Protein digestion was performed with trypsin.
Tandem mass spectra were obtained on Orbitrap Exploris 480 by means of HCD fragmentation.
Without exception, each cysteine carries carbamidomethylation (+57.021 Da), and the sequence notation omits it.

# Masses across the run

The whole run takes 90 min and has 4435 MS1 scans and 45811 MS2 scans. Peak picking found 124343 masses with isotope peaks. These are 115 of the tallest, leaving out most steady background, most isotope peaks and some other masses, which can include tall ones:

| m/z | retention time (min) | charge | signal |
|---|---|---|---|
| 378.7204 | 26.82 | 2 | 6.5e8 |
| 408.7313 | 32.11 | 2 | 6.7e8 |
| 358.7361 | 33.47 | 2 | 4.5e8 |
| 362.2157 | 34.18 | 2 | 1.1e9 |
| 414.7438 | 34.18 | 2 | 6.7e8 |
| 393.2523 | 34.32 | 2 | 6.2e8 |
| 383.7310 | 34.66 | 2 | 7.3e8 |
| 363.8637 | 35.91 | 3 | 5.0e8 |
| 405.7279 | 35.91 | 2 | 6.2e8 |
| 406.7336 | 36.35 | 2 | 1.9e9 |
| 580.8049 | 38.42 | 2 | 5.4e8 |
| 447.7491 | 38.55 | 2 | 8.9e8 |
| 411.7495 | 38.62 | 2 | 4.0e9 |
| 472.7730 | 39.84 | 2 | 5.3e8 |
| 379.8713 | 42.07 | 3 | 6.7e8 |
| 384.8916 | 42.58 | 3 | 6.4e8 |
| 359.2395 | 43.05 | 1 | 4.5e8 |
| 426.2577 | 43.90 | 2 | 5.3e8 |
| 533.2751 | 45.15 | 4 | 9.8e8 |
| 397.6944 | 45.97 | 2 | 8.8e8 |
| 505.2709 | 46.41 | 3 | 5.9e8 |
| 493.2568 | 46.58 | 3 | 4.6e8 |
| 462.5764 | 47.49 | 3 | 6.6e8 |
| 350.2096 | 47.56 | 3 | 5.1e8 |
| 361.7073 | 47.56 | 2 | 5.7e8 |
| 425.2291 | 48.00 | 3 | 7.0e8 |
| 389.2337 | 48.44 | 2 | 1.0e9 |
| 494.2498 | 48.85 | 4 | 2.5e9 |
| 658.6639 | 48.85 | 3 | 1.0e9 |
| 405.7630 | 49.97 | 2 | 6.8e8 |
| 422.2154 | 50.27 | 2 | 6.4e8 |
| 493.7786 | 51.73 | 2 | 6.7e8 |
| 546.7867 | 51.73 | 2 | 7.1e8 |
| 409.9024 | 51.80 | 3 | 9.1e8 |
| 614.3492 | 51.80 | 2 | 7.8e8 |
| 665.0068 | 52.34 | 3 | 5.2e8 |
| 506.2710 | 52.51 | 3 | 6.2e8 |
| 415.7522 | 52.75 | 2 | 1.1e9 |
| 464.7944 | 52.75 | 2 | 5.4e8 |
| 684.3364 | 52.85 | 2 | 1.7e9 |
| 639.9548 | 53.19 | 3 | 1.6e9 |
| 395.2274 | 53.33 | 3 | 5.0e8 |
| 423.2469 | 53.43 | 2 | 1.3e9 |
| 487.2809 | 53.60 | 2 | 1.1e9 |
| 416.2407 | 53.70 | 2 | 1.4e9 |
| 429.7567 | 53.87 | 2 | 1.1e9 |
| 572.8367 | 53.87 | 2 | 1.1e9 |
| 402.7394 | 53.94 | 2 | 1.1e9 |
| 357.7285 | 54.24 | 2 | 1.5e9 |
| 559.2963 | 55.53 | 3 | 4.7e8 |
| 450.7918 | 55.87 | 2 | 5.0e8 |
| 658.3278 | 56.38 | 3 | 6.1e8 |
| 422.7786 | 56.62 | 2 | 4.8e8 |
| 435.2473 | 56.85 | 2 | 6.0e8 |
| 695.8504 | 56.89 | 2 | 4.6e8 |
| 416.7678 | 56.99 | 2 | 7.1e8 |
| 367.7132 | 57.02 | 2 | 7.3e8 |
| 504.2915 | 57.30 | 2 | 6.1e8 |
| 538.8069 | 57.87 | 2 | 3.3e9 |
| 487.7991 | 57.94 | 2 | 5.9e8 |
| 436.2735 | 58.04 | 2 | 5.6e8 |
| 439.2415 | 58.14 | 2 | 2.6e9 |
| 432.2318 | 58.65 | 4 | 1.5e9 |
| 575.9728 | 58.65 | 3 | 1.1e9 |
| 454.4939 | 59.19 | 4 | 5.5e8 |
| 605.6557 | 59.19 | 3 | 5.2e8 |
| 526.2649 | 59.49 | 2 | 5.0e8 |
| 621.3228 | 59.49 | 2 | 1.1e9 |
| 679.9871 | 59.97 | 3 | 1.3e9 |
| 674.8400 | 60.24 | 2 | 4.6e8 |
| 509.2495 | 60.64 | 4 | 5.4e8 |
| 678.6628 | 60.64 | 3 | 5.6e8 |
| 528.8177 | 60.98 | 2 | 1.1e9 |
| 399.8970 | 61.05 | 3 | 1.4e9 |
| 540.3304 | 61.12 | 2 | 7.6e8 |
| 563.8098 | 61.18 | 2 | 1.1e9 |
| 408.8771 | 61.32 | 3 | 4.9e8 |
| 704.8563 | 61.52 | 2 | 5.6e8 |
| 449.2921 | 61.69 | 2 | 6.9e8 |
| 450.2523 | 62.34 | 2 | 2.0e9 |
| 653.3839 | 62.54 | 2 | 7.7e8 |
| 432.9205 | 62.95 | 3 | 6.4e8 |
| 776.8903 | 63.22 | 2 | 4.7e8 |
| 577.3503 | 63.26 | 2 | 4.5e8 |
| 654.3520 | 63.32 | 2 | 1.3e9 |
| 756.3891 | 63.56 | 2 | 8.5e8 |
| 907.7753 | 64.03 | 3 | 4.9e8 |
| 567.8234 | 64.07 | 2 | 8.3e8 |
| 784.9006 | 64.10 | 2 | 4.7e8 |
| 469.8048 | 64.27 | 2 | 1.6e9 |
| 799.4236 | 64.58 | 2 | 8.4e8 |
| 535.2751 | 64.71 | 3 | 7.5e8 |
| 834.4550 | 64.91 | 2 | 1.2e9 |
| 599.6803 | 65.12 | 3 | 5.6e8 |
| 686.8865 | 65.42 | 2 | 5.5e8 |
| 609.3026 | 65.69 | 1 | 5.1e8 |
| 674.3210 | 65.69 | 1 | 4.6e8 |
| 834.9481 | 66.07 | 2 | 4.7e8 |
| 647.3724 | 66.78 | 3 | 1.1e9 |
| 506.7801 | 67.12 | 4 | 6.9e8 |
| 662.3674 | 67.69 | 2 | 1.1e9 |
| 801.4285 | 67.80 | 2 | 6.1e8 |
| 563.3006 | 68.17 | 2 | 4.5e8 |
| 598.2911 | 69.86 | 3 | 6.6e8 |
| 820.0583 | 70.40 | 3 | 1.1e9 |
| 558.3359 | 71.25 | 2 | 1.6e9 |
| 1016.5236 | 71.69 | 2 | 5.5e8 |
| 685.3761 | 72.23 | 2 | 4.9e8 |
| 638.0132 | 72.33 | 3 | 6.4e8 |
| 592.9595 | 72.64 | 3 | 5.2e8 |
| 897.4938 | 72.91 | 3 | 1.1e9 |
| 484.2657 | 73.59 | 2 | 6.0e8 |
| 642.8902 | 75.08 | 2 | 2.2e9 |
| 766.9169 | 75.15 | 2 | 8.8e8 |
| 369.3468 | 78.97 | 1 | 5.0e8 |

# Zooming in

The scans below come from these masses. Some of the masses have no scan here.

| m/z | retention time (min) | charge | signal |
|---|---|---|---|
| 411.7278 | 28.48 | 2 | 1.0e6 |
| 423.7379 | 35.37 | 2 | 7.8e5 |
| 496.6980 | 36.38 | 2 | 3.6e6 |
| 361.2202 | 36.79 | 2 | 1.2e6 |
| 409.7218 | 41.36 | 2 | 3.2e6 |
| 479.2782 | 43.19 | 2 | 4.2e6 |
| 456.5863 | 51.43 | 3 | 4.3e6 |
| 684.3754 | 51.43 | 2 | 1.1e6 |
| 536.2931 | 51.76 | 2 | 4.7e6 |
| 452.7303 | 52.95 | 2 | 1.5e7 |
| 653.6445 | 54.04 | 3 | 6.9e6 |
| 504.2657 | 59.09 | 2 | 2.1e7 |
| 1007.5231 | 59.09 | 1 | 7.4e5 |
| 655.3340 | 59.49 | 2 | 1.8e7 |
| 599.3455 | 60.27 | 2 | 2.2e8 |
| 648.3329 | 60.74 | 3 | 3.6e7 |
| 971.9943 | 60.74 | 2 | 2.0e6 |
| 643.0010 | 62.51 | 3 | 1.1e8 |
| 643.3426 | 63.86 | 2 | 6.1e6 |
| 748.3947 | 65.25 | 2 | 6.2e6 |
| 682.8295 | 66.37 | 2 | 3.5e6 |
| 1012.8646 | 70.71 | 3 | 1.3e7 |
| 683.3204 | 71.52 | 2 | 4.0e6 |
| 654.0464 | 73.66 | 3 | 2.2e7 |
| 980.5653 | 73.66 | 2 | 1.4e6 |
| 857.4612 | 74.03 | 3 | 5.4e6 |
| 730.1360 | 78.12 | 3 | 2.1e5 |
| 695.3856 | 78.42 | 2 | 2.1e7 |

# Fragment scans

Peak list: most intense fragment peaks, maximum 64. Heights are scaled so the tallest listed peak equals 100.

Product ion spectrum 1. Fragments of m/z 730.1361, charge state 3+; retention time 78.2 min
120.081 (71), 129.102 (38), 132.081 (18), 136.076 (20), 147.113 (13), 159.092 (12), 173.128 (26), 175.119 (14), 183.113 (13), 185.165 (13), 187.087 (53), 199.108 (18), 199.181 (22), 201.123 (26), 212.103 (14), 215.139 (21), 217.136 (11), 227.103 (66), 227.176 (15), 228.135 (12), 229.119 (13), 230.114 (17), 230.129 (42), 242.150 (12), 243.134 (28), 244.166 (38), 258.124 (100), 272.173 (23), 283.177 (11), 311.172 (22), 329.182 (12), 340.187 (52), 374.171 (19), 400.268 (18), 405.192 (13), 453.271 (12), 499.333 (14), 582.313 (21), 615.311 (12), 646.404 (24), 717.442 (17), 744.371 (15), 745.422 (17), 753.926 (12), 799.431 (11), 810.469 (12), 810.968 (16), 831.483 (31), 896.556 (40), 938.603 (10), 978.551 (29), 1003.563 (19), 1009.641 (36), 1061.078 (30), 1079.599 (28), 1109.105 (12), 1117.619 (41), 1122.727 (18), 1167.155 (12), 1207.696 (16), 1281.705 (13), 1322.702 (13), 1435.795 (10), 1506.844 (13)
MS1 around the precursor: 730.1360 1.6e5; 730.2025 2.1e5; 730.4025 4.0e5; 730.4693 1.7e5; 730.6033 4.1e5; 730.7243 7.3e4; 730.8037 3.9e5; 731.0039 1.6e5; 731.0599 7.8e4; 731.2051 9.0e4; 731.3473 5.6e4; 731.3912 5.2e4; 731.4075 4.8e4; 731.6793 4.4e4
Marked peaks:
mz,ion
147.113,y1
244.166,y2
938.603,y9
227.176,b2
896.556,b8
1009.641,b9
1122.727,b10
129.102,y1-H2O
199.181,a2
Rank 1: LITLRAVEILQAIQVVAIPK
Match confidence: 85%
Another precursor seems to contribute: AWFPEIIEVGATVLDSNGKLALDKTFNAFVKPR (5+, m/z 730.20): y1 175.119, b2 258.124, y2 272.173, y3 400.268, b3 405.192, y4 499.333, y5 646.404, y6 717.442, b6 744.371, y7 831.483, y8 978.551, y9 1079.599, y10 1207.696, y13 1506.844

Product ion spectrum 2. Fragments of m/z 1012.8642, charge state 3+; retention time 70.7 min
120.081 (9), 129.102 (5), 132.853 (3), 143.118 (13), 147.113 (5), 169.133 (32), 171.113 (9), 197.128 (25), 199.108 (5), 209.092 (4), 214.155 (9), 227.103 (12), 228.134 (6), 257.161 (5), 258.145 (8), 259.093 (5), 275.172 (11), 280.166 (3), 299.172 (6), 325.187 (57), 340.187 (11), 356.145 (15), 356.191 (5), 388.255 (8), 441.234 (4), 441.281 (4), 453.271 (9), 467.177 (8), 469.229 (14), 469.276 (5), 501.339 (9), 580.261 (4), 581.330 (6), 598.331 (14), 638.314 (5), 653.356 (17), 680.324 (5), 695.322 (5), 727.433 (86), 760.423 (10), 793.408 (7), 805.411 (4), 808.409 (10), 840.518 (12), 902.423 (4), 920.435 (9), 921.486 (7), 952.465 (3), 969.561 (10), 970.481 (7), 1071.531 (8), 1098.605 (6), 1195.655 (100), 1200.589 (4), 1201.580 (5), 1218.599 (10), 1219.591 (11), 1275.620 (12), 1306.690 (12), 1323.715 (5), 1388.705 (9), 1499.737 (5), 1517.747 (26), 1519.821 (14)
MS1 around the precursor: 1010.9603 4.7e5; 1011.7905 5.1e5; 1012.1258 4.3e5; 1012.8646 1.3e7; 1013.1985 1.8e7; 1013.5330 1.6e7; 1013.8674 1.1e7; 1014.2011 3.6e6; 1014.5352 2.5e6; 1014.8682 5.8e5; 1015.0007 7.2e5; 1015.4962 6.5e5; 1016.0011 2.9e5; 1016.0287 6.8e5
Marked peaks:
mz,ion
147.113,y1
275.172,y2
388.255,y3
501.339,y4
727.433,y6
840.518,y7
969.561,y8
1098.605,y9
1195.655,y10
1323.715,y11
760.423,y13 2+
171.113,b2
299.172,b3
356.191,b4
469.276,b5
970.481,b9
1071.531,b10
1218.599,b11
1275.620,b12
638.314,b12 2+
1388.705,b13
1517.747,b14
129.102,y1-H2O
257.161,y2-H2O
258.145,y2-NH3
1306.690,y11-NH3
653.356,y11-H2O 2+
952.465,b9-H2O
1200.589,b11-H2O
1201.580,b11-NH3
1499.737,b14-H2O
143.118,a2
441.281,a5
169.133,internal PV-CO
197.128,internal PV
199.108,internal EP-CO
209.092,internal EP-H2O
227.103,internal EP
228.134,internal VQ
259.093,internal EE
325.187,internal PVQ
340.187,internal LEP
356.145,internal PEE
453.271,internal IPEL
469.229,internal PEEI
581.330,internal PELIQ
680.324,internal PVQPEE
695.322,internal PEEIPE
120.081,imm F
Rank 1: GLQGLEDKETFGLEPVQPEEIPELIQK
Match confidence: 99%

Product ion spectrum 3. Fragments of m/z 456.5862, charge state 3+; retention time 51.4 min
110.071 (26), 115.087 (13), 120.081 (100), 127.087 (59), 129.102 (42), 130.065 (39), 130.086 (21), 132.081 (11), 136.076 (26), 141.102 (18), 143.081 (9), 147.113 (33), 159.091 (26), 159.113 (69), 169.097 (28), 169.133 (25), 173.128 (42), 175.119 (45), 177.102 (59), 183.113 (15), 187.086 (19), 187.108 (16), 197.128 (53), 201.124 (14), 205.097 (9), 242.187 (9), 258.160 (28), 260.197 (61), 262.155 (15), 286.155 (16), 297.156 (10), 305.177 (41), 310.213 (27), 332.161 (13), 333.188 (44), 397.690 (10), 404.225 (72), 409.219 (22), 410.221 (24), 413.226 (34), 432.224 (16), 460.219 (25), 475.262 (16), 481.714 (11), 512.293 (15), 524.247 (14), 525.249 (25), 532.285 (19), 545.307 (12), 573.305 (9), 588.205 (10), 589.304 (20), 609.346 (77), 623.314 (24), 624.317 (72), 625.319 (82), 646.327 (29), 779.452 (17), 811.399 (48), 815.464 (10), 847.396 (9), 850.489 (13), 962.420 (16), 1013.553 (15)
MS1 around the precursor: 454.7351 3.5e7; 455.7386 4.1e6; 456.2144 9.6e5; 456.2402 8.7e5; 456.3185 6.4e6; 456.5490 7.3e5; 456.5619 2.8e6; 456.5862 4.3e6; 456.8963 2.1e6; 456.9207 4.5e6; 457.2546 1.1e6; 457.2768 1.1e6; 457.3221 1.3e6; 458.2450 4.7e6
Marked peaks:
mz,ion
175.119,y1
413.226,y3
512.293,y4
609.346,y5
305.177,y5 2+
779.452,y7
850.489,y8
1013.553,y9
187.108,b2
589.304,b6
169.097,b2-H2O
159.113,a2
310.213,internal IPV
332.161,internal PAY
460.219,internal PAYAG
573.305,internal PAYAGI
110.071,imm H
136.076,imm Y
Rank 1: SVPAYAGIPVTHR
Match confidence: 99%

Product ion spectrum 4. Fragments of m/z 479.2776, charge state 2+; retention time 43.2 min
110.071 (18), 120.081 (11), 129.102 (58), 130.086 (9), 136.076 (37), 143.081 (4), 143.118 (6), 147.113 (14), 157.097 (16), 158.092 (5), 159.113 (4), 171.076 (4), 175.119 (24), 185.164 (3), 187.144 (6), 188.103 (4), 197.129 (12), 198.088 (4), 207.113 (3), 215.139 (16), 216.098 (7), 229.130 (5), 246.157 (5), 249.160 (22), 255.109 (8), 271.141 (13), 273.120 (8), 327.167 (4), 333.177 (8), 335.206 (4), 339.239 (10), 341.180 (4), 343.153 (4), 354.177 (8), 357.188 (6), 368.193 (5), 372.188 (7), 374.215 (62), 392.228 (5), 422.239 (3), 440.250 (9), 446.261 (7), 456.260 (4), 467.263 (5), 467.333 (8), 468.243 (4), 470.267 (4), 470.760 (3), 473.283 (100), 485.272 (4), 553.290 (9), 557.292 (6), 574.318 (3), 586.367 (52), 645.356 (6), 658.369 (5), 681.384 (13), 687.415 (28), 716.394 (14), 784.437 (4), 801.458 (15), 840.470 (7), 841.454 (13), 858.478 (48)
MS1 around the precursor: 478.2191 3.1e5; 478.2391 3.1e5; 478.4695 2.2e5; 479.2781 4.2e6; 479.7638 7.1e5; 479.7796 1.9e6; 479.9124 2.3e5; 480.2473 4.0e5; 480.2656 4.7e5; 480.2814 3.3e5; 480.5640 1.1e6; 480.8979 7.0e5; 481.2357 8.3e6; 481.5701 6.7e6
Marked peaks:
mz,ion
175.119,y1
246.157,y2
374.215,y4
473.283,y5
586.367,y6
687.415,y7
801.458,y8
858.478,y9
157.097,b2
271.141,b3
372.188,b4
485.272,b5
158.092,y1-NH3
229.130,y2-NH3
357.188,y4-NH3
456.260,y5-NH3
335.206,y7-H2O 2+
784.437,y8-NH3
392.228,y8-H2O 2+
840.470,y9-H2O
841.454,y9-NH3
354.177,b4-H2O
467.263,b5-H2O
468.243,b5-NH3
129.102,a2
470.760,precursor-NH3 2+
143.081,internal AA
187.144,internal TL-CO
188.103,internal NT-CO
197.129,internal TL-H2O
198.088,internal NT-H2O
215.139,internal TL
216.098,internal NT
255.109,internal GNT-H2O
273.120,internal GNT
Rank 1: VGNTLVGAAR
Match confidence: 99%

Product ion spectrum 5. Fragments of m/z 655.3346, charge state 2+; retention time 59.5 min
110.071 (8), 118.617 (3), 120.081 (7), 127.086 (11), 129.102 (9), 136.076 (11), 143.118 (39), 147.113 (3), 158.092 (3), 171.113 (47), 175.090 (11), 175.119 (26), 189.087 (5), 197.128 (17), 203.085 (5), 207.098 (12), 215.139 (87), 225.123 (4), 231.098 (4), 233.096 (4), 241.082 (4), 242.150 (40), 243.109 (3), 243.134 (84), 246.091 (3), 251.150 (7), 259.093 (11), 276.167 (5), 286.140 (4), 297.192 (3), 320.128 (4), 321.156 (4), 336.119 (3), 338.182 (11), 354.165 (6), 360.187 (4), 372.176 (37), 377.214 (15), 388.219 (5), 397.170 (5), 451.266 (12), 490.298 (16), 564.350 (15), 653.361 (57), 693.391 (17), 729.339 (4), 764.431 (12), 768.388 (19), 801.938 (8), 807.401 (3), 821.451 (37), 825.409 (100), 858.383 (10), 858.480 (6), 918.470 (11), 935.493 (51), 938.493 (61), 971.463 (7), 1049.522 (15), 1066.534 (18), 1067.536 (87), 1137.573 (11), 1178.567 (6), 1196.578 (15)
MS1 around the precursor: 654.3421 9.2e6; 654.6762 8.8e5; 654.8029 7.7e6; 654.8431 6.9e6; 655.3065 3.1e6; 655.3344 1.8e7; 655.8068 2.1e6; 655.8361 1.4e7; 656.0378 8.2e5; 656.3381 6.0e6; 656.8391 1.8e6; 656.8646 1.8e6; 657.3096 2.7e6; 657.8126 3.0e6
Marked peaks:
mz,ion
175.119,y1
276.167,y2
377.214,y3
490.298,y4
653.361,y5
768.388,y6
825.409,y7
938.493,y8
1067.536,y9
1196.578,y10
243.134,b2
372.176,b3
158.092,y1-NH3
360.187,y3-NH3
807.401,y7-H2O
1049.522,y9-H2O
1178.567,y10-H2O
225.123,b2-H2O
354.165,b3-H2O
215.139,a2
231.098,internal EE-CO
241.082,internal EE-H2O
259.093,internal EE
286.140,internal LGD
336.119,internal GDY
136.076,imm Y
Rank 1: LEELGDYLTTR
Match confidence: 99%
Another precursor seems to contribute: GLAMNGAEIIYR (2+, m/z 654.34): b2 171.113, b3 242.150, y2 338.182, y3 451.266, y4 564.350, y5 693.391, y6 764.431, y7 821.451, y8 935.493, y9 1066.534, y10 1137.573

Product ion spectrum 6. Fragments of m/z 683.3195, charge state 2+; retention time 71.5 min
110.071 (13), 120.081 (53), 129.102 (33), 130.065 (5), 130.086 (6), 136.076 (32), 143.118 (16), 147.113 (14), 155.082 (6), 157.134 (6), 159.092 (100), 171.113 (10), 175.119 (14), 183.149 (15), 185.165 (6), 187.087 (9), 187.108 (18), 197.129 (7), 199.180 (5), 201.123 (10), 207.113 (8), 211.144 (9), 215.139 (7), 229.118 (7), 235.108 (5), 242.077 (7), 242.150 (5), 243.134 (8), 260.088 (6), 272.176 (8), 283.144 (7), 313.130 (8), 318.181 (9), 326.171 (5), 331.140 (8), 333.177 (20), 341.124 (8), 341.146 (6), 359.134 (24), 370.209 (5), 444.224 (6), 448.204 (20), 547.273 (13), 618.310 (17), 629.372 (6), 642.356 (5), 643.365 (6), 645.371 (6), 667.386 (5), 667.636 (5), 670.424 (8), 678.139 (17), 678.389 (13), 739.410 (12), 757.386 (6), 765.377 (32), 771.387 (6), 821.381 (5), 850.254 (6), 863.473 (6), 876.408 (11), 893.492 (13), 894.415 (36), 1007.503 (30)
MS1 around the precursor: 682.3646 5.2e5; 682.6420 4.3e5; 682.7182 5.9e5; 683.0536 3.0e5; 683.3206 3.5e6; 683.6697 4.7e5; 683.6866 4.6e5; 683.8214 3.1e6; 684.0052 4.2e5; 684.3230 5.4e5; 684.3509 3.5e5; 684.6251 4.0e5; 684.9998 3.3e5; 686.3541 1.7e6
Marked peaks:
mz,ion
147.113,y1
333.177,y3
448.204,y4
547.273,y5
618.310,y6
765.377,y7
894.415,y8
1007.503,y9
359.134,b3
129.102,y1-H2O
130.086,y1-NH3
876.408,y8-H2O
341.124,b3-H2O
331.140,a3
143.118,internal AV-CO
171.113,internal AV
215.139,internal LE-CO
243.134,internal LE
318.181,internal FAV
120.081,imm F
159.092,imm W
Rank 1: N[Deamidated]GWLEFAVDGEK
Match confidence: 98%

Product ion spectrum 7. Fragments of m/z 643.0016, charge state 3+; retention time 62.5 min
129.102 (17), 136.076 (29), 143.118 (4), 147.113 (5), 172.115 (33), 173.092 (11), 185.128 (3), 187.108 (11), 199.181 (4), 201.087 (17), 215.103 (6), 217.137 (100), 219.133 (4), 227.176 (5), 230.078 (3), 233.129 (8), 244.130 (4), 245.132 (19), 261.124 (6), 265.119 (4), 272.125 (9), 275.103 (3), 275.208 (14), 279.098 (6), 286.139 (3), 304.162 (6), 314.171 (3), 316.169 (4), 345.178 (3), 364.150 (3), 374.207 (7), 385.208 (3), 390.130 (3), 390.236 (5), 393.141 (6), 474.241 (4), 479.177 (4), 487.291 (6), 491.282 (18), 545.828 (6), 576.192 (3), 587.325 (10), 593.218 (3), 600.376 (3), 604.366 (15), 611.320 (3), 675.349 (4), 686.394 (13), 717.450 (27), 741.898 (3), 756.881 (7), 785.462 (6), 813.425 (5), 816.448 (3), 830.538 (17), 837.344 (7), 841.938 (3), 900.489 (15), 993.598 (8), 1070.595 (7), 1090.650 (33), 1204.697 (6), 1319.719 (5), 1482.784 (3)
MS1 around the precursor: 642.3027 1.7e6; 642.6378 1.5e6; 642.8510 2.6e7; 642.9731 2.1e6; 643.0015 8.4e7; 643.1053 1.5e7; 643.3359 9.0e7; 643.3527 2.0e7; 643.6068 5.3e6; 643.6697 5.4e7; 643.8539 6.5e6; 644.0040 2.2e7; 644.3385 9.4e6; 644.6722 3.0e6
Marked peaks:
mz,ion
147.113,y1
275.208,y2
390.236,y3
491.282,y4
604.366,y5
717.450,y6
830.538,y7
993.598,y8
1090.650,y9
545.828,y9 2+
1204.697,y10
1319.719,y11
1482.784,y12
741.898,y12 2+
841.938,y14 2+
245.132,b2
316.169,b3
837.344,b7
129.102,y1-H2O
187.108,y3-NH3 2+
217.137,a2
173.092,internal AE-CO
185.128,internal IA
199.181,internal IL-CO
201.087,internal AE
227.176,internal IL
230.078,internal DN
233.129,internal PY-CO
244.130,internal DK
261.124,internal PY
279.098,internal YD
314.171,internal IAE
345.178,internal TDK
364.150,internal AEY
374.207,internal PYI
393.141,internal YDN
479.177,internal AEYD
487.291,internal PYIL
600.376,internal PYILI
136.076,imm Y
Rank 1: MIAEYDNPYILITDKK
Match confidence: 99%
Another precursor seems to contribute: DVGLDVVLQNGR (2+, m/z 642.85): b2 215.103, b3 272.125, b4 385.208, y4 474.241, y5 587.325, y6 686.394, y7 785.462, y8 900.489, y10 1070.595

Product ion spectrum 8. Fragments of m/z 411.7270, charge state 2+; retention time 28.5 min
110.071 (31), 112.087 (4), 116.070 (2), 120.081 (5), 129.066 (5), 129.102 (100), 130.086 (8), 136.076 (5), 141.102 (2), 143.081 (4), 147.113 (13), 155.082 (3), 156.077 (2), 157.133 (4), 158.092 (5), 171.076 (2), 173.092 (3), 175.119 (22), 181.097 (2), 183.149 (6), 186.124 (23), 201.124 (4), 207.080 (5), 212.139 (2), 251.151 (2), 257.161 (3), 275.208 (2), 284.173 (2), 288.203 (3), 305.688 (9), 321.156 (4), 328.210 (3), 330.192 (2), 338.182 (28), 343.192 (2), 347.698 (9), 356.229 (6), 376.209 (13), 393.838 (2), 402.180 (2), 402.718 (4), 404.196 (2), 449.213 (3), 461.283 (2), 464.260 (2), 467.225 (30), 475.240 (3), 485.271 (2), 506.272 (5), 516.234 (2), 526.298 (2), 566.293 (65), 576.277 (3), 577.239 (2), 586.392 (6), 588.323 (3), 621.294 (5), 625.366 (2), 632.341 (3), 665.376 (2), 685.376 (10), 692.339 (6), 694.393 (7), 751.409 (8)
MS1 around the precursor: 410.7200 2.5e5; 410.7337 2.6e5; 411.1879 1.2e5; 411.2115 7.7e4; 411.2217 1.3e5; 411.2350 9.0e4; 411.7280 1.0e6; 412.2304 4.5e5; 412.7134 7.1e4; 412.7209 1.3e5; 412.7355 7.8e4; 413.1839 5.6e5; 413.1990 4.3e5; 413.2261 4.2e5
Marked peaks:
mz,ion
175.119,y1
338.182,y2
467.225,y3
566.293,y4
694.393,y5
347.698,y5 2+
751.409,y6
376.209,y6 2+
129.066,b2
257.161,b3
356.229,b4
485.271,b5
158.092,y1-NH3
321.156,y2-NH3
449.213,y3-H2O
402.718,precursor-H2O 2+
186.124,internal GK
112.087,imm R-NH3
136.076,imm Y
Rank 1: AGKVEYR
Match confidence: 99%

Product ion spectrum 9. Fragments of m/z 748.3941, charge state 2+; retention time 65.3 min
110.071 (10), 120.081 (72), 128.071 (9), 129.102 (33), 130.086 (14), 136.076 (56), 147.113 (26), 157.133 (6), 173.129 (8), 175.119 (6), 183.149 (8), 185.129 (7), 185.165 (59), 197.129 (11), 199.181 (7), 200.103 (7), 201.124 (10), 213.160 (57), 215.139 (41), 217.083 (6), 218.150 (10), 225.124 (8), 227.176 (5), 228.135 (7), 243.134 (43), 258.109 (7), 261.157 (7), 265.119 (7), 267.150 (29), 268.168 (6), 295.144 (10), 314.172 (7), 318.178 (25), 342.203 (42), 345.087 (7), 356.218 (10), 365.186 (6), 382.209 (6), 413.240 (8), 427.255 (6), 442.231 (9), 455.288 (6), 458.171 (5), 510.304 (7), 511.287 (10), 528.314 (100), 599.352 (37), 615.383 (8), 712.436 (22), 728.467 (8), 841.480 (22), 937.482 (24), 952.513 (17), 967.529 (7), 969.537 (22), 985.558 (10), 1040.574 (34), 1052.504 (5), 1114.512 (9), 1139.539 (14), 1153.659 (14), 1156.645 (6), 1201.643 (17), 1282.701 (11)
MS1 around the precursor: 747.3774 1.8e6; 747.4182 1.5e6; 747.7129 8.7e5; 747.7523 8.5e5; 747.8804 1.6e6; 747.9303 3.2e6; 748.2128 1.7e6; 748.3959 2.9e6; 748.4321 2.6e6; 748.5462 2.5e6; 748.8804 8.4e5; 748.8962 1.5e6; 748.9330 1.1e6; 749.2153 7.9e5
Marked peaks:
mz,ion
147.113,y1
218.150,y2
615.383,y6
728.467,y7
1201.643,y11
295.144,b2
129.102,y1-H2O
130.086,y1-NH3
201.124,y2-NH3
267.150,a2
120.081,imm F
Rank 1: FFSEEQLNGLIAK
Match confidence: 99%

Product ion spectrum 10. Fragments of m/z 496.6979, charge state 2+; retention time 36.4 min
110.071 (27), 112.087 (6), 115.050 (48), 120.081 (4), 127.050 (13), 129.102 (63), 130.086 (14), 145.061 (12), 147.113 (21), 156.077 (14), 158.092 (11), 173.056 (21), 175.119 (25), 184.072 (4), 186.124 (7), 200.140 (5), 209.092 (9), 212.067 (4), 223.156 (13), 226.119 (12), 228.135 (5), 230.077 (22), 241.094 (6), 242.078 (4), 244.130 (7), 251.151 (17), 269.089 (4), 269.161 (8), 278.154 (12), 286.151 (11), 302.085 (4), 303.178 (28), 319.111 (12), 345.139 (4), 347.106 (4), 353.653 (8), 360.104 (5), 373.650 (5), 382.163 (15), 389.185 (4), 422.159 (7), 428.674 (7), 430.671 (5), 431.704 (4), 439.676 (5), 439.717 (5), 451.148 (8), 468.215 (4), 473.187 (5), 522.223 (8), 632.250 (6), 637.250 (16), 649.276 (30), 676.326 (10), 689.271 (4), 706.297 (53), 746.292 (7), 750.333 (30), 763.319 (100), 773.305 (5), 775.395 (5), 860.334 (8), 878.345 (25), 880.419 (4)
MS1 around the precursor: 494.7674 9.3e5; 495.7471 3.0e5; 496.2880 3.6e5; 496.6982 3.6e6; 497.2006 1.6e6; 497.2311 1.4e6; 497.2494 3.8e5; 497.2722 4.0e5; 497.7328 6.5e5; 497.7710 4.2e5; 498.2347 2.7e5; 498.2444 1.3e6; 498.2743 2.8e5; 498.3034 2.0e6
Marked peaks: nothing assigned
Rank 1: unidentified

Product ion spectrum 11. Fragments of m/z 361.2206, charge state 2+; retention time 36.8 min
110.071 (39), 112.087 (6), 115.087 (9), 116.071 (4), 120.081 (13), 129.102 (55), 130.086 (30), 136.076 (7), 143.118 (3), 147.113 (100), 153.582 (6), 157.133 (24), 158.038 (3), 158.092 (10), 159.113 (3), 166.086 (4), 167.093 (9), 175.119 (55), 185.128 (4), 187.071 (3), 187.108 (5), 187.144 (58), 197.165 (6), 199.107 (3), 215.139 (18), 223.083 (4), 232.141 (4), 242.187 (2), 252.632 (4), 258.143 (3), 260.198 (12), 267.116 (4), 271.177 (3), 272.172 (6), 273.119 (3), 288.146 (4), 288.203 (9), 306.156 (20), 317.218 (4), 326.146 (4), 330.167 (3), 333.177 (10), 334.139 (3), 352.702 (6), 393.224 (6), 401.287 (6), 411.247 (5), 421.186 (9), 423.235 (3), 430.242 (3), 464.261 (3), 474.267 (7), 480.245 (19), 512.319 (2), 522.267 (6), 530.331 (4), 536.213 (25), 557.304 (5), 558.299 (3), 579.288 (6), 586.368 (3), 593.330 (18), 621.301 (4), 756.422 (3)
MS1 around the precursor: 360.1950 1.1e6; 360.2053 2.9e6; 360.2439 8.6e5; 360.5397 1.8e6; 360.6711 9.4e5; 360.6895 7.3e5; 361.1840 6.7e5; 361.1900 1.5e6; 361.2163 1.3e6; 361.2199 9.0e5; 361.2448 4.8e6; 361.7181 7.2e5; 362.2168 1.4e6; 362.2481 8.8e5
Marked peaks: nothing assigned
Rank 1: no reliable match

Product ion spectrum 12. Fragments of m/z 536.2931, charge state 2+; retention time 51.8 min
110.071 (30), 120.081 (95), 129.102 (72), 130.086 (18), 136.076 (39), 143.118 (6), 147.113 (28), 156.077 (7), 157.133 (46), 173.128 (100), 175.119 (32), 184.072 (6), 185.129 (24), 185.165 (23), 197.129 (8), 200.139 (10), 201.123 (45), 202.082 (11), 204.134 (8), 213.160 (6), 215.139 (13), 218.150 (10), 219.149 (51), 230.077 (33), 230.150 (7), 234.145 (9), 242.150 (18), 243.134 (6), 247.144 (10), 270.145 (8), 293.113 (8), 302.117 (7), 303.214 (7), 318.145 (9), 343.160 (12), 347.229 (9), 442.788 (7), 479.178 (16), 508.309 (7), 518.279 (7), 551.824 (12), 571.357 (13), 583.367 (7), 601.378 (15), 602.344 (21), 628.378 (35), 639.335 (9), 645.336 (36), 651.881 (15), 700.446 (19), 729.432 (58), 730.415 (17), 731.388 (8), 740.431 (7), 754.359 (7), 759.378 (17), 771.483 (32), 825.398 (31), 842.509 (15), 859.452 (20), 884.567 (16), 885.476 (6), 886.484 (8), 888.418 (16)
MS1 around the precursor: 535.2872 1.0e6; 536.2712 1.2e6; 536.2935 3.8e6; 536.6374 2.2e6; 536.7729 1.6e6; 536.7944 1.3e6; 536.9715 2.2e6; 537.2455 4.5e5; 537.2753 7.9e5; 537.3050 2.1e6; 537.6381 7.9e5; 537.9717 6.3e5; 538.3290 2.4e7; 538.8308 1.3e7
Marked peaks:
mz,ion
175.119,y1
571.357,y5
628.378,y6
729.432,y7
842.509,y8
230.077,b2
343.160,b3
202.082,a2
Rank 1: NDITGPVSIR
Match confidence: 99%

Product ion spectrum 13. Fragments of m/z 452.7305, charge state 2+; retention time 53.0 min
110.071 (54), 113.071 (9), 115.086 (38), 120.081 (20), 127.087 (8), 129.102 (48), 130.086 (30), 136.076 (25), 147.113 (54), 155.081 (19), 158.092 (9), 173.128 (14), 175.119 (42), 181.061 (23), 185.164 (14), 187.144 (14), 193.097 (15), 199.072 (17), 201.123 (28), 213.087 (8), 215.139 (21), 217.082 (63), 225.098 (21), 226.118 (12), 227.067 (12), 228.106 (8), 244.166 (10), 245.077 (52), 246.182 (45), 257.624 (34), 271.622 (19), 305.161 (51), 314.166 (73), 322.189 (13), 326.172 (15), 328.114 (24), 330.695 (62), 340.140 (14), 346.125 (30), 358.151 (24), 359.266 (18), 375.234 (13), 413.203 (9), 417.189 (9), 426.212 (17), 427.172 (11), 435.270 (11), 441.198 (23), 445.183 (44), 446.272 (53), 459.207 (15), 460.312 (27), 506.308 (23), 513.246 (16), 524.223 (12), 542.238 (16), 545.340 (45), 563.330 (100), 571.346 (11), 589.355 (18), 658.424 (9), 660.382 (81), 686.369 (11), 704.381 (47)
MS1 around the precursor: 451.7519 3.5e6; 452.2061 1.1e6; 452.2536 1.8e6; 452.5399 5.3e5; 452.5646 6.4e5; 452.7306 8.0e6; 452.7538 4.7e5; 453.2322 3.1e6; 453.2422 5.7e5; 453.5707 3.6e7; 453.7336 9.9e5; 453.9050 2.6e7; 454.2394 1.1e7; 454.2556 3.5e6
Marked peaks:
mz,ion
175.119,y1
322.189,y2
435.270,y3
506.308,y4
563.330,y5
660.382,y6
330.695,y6 2+
245.077,b2
158.092,y1-NH3
305.161,y2-NH3
227.067,b2-H2O
217.082,a2
226.118,internal PGA
120.081,imm F
Rank 1: DEPGAIFR
Match confidence: 99%

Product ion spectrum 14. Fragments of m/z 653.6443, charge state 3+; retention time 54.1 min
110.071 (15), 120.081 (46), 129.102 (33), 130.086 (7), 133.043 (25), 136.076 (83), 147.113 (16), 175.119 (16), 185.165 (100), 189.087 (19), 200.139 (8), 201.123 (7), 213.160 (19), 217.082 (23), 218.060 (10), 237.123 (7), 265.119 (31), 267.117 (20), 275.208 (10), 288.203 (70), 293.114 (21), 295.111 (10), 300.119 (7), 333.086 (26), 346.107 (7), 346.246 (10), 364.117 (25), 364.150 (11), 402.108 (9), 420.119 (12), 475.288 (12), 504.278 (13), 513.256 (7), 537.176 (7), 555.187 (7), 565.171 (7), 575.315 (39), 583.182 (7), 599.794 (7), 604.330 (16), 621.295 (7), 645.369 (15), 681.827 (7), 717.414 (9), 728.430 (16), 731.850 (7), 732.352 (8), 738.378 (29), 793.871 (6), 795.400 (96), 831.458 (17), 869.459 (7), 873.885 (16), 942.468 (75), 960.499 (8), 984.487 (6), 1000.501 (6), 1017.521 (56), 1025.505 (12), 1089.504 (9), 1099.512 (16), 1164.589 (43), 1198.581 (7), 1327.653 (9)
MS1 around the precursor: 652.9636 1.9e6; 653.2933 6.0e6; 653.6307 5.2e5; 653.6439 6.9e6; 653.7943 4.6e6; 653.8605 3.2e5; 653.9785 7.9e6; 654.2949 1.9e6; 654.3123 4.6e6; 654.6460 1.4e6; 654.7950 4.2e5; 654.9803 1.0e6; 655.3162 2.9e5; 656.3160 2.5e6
Marked peaks:
mz,ion
147.113,y1
275.208,y2
346.246,y3
475.288,y4
604.330,y5
717.414,y6
831.458,y7
960.499,y8
1017.521,y9
1164.589,y10
1327.653,y11
793.871,y14 2+
873.885,y15 2+
213.160,b2
129.102,y1-H2O
130.086,y1-NH3
1000.501,y9-NH3
185.165,a2
333.086,internal CGD
420.119,internal CGDS
120.081,imm F
133.043,imm C(cam)
136.076,imm Y
Rank 1: VICGDSYFGENLEEAKK
Match confidence: 99%

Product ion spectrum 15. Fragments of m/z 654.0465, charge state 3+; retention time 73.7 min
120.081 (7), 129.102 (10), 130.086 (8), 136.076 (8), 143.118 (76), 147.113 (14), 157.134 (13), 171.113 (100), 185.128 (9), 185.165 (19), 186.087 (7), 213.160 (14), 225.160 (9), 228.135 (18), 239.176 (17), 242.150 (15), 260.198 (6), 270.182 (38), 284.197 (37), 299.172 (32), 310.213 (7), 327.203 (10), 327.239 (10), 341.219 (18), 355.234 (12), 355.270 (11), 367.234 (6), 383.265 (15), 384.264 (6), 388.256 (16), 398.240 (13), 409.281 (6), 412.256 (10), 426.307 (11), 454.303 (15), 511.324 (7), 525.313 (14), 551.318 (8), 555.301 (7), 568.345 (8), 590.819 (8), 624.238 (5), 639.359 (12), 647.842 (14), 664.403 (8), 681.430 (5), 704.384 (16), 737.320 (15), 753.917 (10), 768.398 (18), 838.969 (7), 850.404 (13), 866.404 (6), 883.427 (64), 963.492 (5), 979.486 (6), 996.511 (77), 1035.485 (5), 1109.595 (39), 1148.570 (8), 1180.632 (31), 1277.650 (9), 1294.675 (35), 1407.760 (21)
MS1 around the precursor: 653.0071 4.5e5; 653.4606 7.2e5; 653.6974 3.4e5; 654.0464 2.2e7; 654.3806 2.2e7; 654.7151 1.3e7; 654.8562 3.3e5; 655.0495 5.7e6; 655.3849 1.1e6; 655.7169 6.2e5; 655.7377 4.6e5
Marked peaks:
mz,ion
147.113,y1
260.198,y2
388.256,y4
525.313,y5
639.359,y6
768.398,y7
883.427,y8
996.511,y9
1109.595,y10
555.301,y10 2+
1180.632,y11
590.819,y11 2+
1294.675,y12
647.842,y12 2+
1407.760,y13
704.384,y13 2+
753.917,y14 2+
838.969,y16 2+
171.113,b2
284.197,b3
341.219,b4
454.303,b5
129.102,y1-H2O
130.086,y1-NH3
866.404,y8-NH3
979.486,y9-NH3
1277.650,y12-NH3
143.118,a2
426.307,a5
157.134,internal AL-CO
185.128,internal AL
185.165,internal LV-CO
186.087,internal NA
213.160,internal LV
228.135,internal LN
242.150,internal ALG
270.182,internal GLV
299.172,internal LNA
327.203,internal VLN
355.234,internal ALGL
383.265,internal LGLV
398.240,internal VLNA
412.256,internal LNAL
Rank 1: VALGLVLNALIDENHGAIK
Match confidence: 99%

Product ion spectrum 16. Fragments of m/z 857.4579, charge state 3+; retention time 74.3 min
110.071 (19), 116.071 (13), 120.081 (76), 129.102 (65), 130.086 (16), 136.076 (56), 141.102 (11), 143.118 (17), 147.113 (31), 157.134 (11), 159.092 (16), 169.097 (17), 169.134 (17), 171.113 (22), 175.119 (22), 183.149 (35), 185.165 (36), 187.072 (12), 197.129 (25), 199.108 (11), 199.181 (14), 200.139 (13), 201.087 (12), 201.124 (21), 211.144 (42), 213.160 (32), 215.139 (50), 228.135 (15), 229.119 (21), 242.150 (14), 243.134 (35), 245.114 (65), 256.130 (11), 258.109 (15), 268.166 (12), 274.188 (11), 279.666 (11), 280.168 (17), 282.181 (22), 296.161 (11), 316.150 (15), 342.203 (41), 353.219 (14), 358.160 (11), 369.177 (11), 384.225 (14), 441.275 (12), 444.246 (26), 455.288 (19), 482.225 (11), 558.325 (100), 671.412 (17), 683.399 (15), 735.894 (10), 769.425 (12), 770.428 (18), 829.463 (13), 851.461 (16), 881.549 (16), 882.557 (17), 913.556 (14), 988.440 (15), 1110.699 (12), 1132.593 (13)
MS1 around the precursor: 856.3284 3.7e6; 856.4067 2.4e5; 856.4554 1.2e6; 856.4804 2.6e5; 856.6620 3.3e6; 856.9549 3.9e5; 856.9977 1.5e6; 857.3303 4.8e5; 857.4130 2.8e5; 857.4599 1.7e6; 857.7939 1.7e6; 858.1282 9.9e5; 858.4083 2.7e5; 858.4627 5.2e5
Marked peaks:
mz,ion
245.114,y2
316.150,y3
444.246,y4
213.160,b2
342.203,b3
455.288,b4
683.399,b6
185.165,a2
851.461,precursor-H2O 3+
358.160,internal LED
384.225,internal GVNL
441.275,internal VEIV
120.081,imm F
Rank 1: IVEIVELTSPTFGGVNLEDIKAPE
Match confidence: 90%

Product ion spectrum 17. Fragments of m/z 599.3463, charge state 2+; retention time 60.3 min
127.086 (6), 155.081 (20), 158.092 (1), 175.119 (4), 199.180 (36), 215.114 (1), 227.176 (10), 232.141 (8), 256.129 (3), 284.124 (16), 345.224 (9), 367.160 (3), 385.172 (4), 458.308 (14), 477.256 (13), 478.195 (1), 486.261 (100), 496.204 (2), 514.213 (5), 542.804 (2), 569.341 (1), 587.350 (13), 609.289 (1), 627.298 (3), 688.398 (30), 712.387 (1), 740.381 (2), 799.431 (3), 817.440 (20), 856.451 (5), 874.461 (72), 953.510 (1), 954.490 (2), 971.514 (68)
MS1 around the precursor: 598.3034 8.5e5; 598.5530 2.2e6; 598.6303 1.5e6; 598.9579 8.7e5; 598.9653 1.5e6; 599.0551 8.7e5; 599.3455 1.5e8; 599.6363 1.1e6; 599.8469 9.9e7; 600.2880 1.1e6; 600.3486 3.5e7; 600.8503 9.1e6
Marked peaks:
mz,ion
175.119,y1
232.141,y2
345.224,y3
458.308,y4
587.350,y5
688.398,y6
817.440,y7
874.461,y8
971.514,y9
486.261,y9 2+
542.804,y10 2+
227.176,b2
740.381,b7
158.092,y1-NH3
215.114,y2-NH3
569.341,y5-H2O
799.431,y7-H2O
856.451,y8-H2O
953.510,y9-H2O
954.490,y9-NH3
477.256,y9-H2O 2+
199.180,a2
712.387,a7
127.086,internal PG-CO
155.081,internal PG
284.124,internal PGE
385.172,internal PGET
514.213,internal PGETE
627.298,internal PGETEL
Rank 1: LLPGETELLGR
Match confidence: 99%

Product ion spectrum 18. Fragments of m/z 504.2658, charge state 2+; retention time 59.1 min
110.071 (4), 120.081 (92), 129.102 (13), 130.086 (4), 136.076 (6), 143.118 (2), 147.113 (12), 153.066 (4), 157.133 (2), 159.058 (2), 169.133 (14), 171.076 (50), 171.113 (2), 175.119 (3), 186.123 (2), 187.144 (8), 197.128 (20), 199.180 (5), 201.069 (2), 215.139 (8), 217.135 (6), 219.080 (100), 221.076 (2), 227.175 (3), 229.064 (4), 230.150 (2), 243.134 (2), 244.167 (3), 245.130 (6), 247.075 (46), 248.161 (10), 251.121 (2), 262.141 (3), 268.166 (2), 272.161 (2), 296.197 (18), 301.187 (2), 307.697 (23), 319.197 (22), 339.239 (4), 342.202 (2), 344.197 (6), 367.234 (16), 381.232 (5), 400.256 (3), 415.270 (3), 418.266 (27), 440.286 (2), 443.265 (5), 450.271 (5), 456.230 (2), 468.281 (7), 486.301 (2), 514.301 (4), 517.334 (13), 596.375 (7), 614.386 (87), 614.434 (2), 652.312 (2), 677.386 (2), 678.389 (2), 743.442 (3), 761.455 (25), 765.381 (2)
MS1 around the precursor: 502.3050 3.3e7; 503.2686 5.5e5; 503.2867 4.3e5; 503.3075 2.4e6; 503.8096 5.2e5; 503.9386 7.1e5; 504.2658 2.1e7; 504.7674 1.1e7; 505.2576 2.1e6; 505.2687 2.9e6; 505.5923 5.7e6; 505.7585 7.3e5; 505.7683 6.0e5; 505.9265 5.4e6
Marked peaks:
mz,ion
147.113,y1
248.161,y2
319.197,y3
418.266,y4
517.334,y5
614.386,y6
307.697,y6 2+
761.455,y7
381.232,y7 2+
247.075,b2
129.102,y1-H2O
130.086,y1-NH3
230.150,y2-H2O
301.187,y3-H2O
400.256,y4-H2O
596.375,y6-H2O
743.442,y7-H2O
229.064,b2-H2O
219.080,a2
143.118,internal VA-CO
169.133,internal PV-CO
171.113,internal VA
197.128,internal PV
217.135,internal FP-CO
245.130,internal FP
272.161,internal VAT
296.197,internal PVV
344.197,internal FPV
367.234,internal PVVA
443.265,internal FPVV
468.281,internal PVVAT
120.081,imm F
Rank 1: DMFPVVATK
Match confidence: 99%

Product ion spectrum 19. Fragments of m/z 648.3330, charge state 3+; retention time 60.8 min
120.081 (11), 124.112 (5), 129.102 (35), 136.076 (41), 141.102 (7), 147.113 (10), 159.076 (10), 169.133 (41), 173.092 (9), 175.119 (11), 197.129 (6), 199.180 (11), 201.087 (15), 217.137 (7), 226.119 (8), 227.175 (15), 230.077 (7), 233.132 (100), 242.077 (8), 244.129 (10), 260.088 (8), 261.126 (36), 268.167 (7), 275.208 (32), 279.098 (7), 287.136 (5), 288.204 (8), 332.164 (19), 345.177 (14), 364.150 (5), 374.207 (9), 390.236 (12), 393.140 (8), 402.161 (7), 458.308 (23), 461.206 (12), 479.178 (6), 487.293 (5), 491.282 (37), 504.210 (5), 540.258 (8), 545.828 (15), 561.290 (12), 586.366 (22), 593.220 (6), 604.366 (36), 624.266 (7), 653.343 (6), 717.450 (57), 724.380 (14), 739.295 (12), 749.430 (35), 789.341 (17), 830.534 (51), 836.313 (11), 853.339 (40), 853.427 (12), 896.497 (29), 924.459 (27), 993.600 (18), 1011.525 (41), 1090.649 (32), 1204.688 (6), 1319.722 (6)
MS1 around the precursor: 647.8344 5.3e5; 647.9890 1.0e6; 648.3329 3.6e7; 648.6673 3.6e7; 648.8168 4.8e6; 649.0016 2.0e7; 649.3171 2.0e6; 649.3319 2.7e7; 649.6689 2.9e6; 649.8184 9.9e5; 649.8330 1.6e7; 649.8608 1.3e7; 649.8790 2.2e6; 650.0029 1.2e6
Compared with scan 7, this peptide measures about 15.99 Da heavier. The peaks in common include scan 7's y5, y6, y7, y8, y9, y9 2+, y10 and y11. Shifted by that mass: scan 7's b2 to 261.126, b3 to 332.164, b7 to 853.339.
Marked peaks:
mz,ion
147.113,y1
275.208,y2
390.236,y3
491.282,y4
604.366,y5
717.450,y6
830.534,y7
993.600,y8
1090.649,y9
545.828,y9 2+
1204.688,y10
1319.722,y11
261.126,b2
332.164,b3
461.206,b4
624.266,b5
739.295,b6
853.339,b7
129.102,y1-H2O
197.129,b2-CH4SO
268.167,b3-CH4SO
789.341,b7-CH4SO
836.313,b7-NH3
233.132,a2
173.092,internal AE-CO
199.180,internal IL-CO
201.087,internal AE
227.175,internal IL
230.077,internal DN
244.129,internal DK
279.098,internal YD
345.177,internal TDK
364.150,internal AEY
374.207,internal PYI
393.140,internal YDN
479.178,internal AEYD
487.293,internal PYIL
136.076,imm Y
Rank 1: M[Oxidation]IAEYDNPYILITDKK
Match confidence: 99%
Another precursor seems to contribute: TGQDFYQGLLR (2+, m/z 649.33): b2 159.076, y1 175.119, b3 287.136, y2 288.204, b4 402.161, y4 458.308, y5 586.366, y6 749.430, y7 896.497, y8 1011.525

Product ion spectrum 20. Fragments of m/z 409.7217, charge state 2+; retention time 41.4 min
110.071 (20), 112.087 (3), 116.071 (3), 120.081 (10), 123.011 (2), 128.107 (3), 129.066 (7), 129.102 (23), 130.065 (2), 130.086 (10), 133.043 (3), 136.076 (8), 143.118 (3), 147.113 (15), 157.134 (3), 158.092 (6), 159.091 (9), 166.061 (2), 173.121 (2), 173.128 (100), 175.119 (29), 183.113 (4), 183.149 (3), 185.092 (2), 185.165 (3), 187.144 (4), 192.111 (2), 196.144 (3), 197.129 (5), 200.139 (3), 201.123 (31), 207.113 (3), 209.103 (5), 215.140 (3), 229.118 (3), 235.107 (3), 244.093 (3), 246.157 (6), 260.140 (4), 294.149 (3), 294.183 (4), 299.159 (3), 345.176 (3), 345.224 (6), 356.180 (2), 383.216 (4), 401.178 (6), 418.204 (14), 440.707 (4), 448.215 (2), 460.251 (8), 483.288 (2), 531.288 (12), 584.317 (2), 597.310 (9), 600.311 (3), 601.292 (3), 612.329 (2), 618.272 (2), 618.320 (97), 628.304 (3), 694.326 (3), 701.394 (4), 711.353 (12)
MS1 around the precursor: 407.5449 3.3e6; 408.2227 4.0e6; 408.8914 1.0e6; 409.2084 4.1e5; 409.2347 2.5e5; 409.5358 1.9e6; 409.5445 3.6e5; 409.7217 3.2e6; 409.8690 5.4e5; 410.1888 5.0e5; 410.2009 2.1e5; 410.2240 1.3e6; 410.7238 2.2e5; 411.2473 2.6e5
Marked peaks:
mz,ion
175.119,y1
418.204,y3
531.288,y4
618.320,y5
201.123,b2
158.092,y1-NH3
401.178,y3-NH3
600.311,y5-H2O
601.292,y5-NH3
183.113,b2-H2O
173.128,a2
244.093,internal NE
112.087,imm R-NH3
Rank 1: SLSINER
Match confidence: 90%
Another precursor seems to contribute: VETWNHDVAR (3+, m/z 409.54): b2 229.118, y2 246.157, y3 345.224, y4 460.251, y5 597.310, y6 711.353

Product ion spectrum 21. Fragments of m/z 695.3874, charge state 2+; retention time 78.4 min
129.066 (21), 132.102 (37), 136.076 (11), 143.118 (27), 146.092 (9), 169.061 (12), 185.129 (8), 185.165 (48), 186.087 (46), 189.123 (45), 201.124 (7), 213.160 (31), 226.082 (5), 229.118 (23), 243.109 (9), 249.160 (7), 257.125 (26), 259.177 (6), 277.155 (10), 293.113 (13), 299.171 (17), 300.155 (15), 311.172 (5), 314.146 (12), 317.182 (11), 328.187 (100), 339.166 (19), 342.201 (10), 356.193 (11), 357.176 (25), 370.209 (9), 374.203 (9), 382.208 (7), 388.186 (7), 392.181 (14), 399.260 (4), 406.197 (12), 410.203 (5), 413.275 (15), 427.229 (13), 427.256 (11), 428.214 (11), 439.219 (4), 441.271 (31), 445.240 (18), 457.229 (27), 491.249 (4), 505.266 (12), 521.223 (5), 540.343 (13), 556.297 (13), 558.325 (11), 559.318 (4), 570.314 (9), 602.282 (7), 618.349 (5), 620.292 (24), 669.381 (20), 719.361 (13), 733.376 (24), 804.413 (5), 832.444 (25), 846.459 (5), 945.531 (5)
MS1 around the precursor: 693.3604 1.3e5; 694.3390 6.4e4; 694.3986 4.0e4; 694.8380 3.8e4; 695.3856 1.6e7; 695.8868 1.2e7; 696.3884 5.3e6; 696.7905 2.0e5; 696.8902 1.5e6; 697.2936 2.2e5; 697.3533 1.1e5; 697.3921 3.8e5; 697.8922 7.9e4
Marked peaks:
mz,ion
132.102,y1
189.123,y2
317.182,y3
374.203,y4
445.240,y5
558.325,y6
213.160,b2
328.187,b3
441.271,b4
540.343,b5
669.381,b6
832.444,b7
945.531,b8
299.171,y3-H2O
300.155,y3-NH3
356.193,y4-H2O
357.176,y4-NH3
428.214,y5-NH3
185.165,a2
413.275,a4
129.066,internal AG
185.129,internal IA
186.087,internal GQ
201.124,internal DL-CO
229.118,internal DL
243.109,internal GQG
249.160,internal YI-CO
257.125,internal AGQ
277.155,internal YI
293.113,internal EY
314.146,internal AGQG
342.201,internal LVE
370.209,internal IAGQ
388.186,internal EYI-H2O
392.181,internal VEY
406.197,internal EYI
427.256,internal VDLV
457.229,internal DLVE
505.266,internal LVEY
136.076,imm Y
Rank 1: IVDLVEYIAGQGL
Match confidence: 99%

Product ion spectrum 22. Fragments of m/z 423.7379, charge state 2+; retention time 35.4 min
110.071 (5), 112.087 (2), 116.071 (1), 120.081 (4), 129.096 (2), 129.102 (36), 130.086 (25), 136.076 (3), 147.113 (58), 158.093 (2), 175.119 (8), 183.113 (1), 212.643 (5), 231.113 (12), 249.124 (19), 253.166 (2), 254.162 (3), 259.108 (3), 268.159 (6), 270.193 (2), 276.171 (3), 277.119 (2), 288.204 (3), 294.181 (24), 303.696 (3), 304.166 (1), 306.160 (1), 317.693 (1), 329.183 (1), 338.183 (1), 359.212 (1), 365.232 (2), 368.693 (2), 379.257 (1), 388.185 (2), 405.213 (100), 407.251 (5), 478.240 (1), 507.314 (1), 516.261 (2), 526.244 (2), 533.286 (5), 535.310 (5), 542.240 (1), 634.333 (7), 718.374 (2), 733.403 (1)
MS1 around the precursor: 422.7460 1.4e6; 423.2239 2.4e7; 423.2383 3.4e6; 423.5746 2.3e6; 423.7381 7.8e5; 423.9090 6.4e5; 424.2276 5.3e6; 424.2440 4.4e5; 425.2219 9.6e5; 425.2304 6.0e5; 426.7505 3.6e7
Marked peaks:
mz,ion
175.119,y1
276.171,y2
405.213,y3
718.374,y6
329.183,b3
158.093,y1-NH3
388.185,y3-NH3
183.113,b2-NH3
112.087,imm R-NH3
Rank 1: KAEIETR
Match confidence: 45%
Another precursor seems to contribute: IRHQVTQVMR (3+, m/z 423.24): b2 270.193, y2 306.160, b3 407.251, y4 533.286, b4 535.310, y5 634.333, y6 733.403

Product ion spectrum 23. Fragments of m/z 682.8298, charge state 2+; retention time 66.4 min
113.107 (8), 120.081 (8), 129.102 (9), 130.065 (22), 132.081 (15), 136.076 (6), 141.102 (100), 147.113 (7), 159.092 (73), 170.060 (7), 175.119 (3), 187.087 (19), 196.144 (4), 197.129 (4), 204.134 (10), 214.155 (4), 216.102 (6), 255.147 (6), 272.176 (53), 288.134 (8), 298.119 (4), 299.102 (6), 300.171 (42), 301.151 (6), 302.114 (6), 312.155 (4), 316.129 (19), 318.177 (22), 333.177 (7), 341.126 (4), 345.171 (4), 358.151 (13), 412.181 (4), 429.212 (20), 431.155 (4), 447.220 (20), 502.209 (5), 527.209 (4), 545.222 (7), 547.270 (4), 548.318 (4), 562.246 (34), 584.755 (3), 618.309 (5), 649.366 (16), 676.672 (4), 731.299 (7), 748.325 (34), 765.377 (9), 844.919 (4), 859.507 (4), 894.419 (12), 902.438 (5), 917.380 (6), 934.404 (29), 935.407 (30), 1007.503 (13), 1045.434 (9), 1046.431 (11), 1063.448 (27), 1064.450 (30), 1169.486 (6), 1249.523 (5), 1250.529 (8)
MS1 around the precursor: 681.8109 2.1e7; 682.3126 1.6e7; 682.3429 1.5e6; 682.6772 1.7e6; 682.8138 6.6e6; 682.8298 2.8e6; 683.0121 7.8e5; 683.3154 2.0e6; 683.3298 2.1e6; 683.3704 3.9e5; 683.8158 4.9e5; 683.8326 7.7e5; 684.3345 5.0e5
Relative to scan 6, the neutral mass is about 0.98 Da lighter. Shared peaks include that scan's y1, y3, y5, y6, y7, y8 and y9. Moved by the same mass: that scan's b3 to 358.151.
Marked peaks:
mz,ion
147.113,y1
333.177,y3
547.270,y5
618.309,y6
765.377,y7
894.419,y8
1007.503,y9
358.151,b3
129.102,y1-H2O
341.126,b3-NH3
120.081,imm F
159.092,imm W
Rank 1: NGWLEFAVDGEK
Match confidence: 99%
Another precursor seems to contribute: IWEWWDENGK (2+, m/z 681.81): y2 204.134, b2 300.171, y3 318.177, b3 429.212, y4 447.220, y5 562.246, y6 748.325, y7 934.404, b7 1045.434, y8 1063.448, y9 1249.523

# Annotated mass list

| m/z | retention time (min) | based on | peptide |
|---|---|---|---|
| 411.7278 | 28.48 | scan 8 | AGKVEYR |
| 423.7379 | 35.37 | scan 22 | KAEIETR (only a guess) |
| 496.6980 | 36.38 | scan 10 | unassigned |
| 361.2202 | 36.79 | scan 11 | unassigned |
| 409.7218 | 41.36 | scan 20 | SLSINER |
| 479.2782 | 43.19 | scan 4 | VGNTLVGAAR |
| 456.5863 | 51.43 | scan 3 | SVPAYAGIPVTHR |
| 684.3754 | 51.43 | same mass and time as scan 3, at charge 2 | SVPAYAGIPVTHR |
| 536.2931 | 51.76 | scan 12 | NDITGPVSIR |
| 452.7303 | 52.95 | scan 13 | DEPGAIFR |
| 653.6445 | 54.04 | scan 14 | VICGDSYFGENLEEAKK |
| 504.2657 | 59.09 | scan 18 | DMFPVVATK |
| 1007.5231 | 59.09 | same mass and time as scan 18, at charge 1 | DMFPVVATK |
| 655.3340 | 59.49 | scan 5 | LEELGDYLTTR |
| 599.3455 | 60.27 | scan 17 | LLPGETELLGR |
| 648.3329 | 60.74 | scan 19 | M[Oxidation]IAEYDNPYILITDKK |
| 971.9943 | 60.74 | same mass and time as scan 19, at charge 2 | M[Oxidation]IAEYDNPYILITDKK |
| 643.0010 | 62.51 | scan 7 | MIAEYDNPYILITDKK |
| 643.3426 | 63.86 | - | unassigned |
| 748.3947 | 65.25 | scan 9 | FFSEEQLNGLIAK |
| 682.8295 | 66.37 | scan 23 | NGWLEFAVDGEK |
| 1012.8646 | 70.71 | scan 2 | GLQGLEDKETFGLEPVQPEEIPELIQK |
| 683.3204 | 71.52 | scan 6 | N[Deamidated]GWLEFAVDGEK |
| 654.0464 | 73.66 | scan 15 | VALGLVLNALIDENHGAIK |
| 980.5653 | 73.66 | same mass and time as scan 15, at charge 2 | VALGLVLNALIDENHGAIK |
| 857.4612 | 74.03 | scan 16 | IVEIVELTSPTFGGVNLEDIKAPE |
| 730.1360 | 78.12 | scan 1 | LITLRAVEILQAIQVVAIPK |
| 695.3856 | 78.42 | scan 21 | IVDLVEYIAGQGL |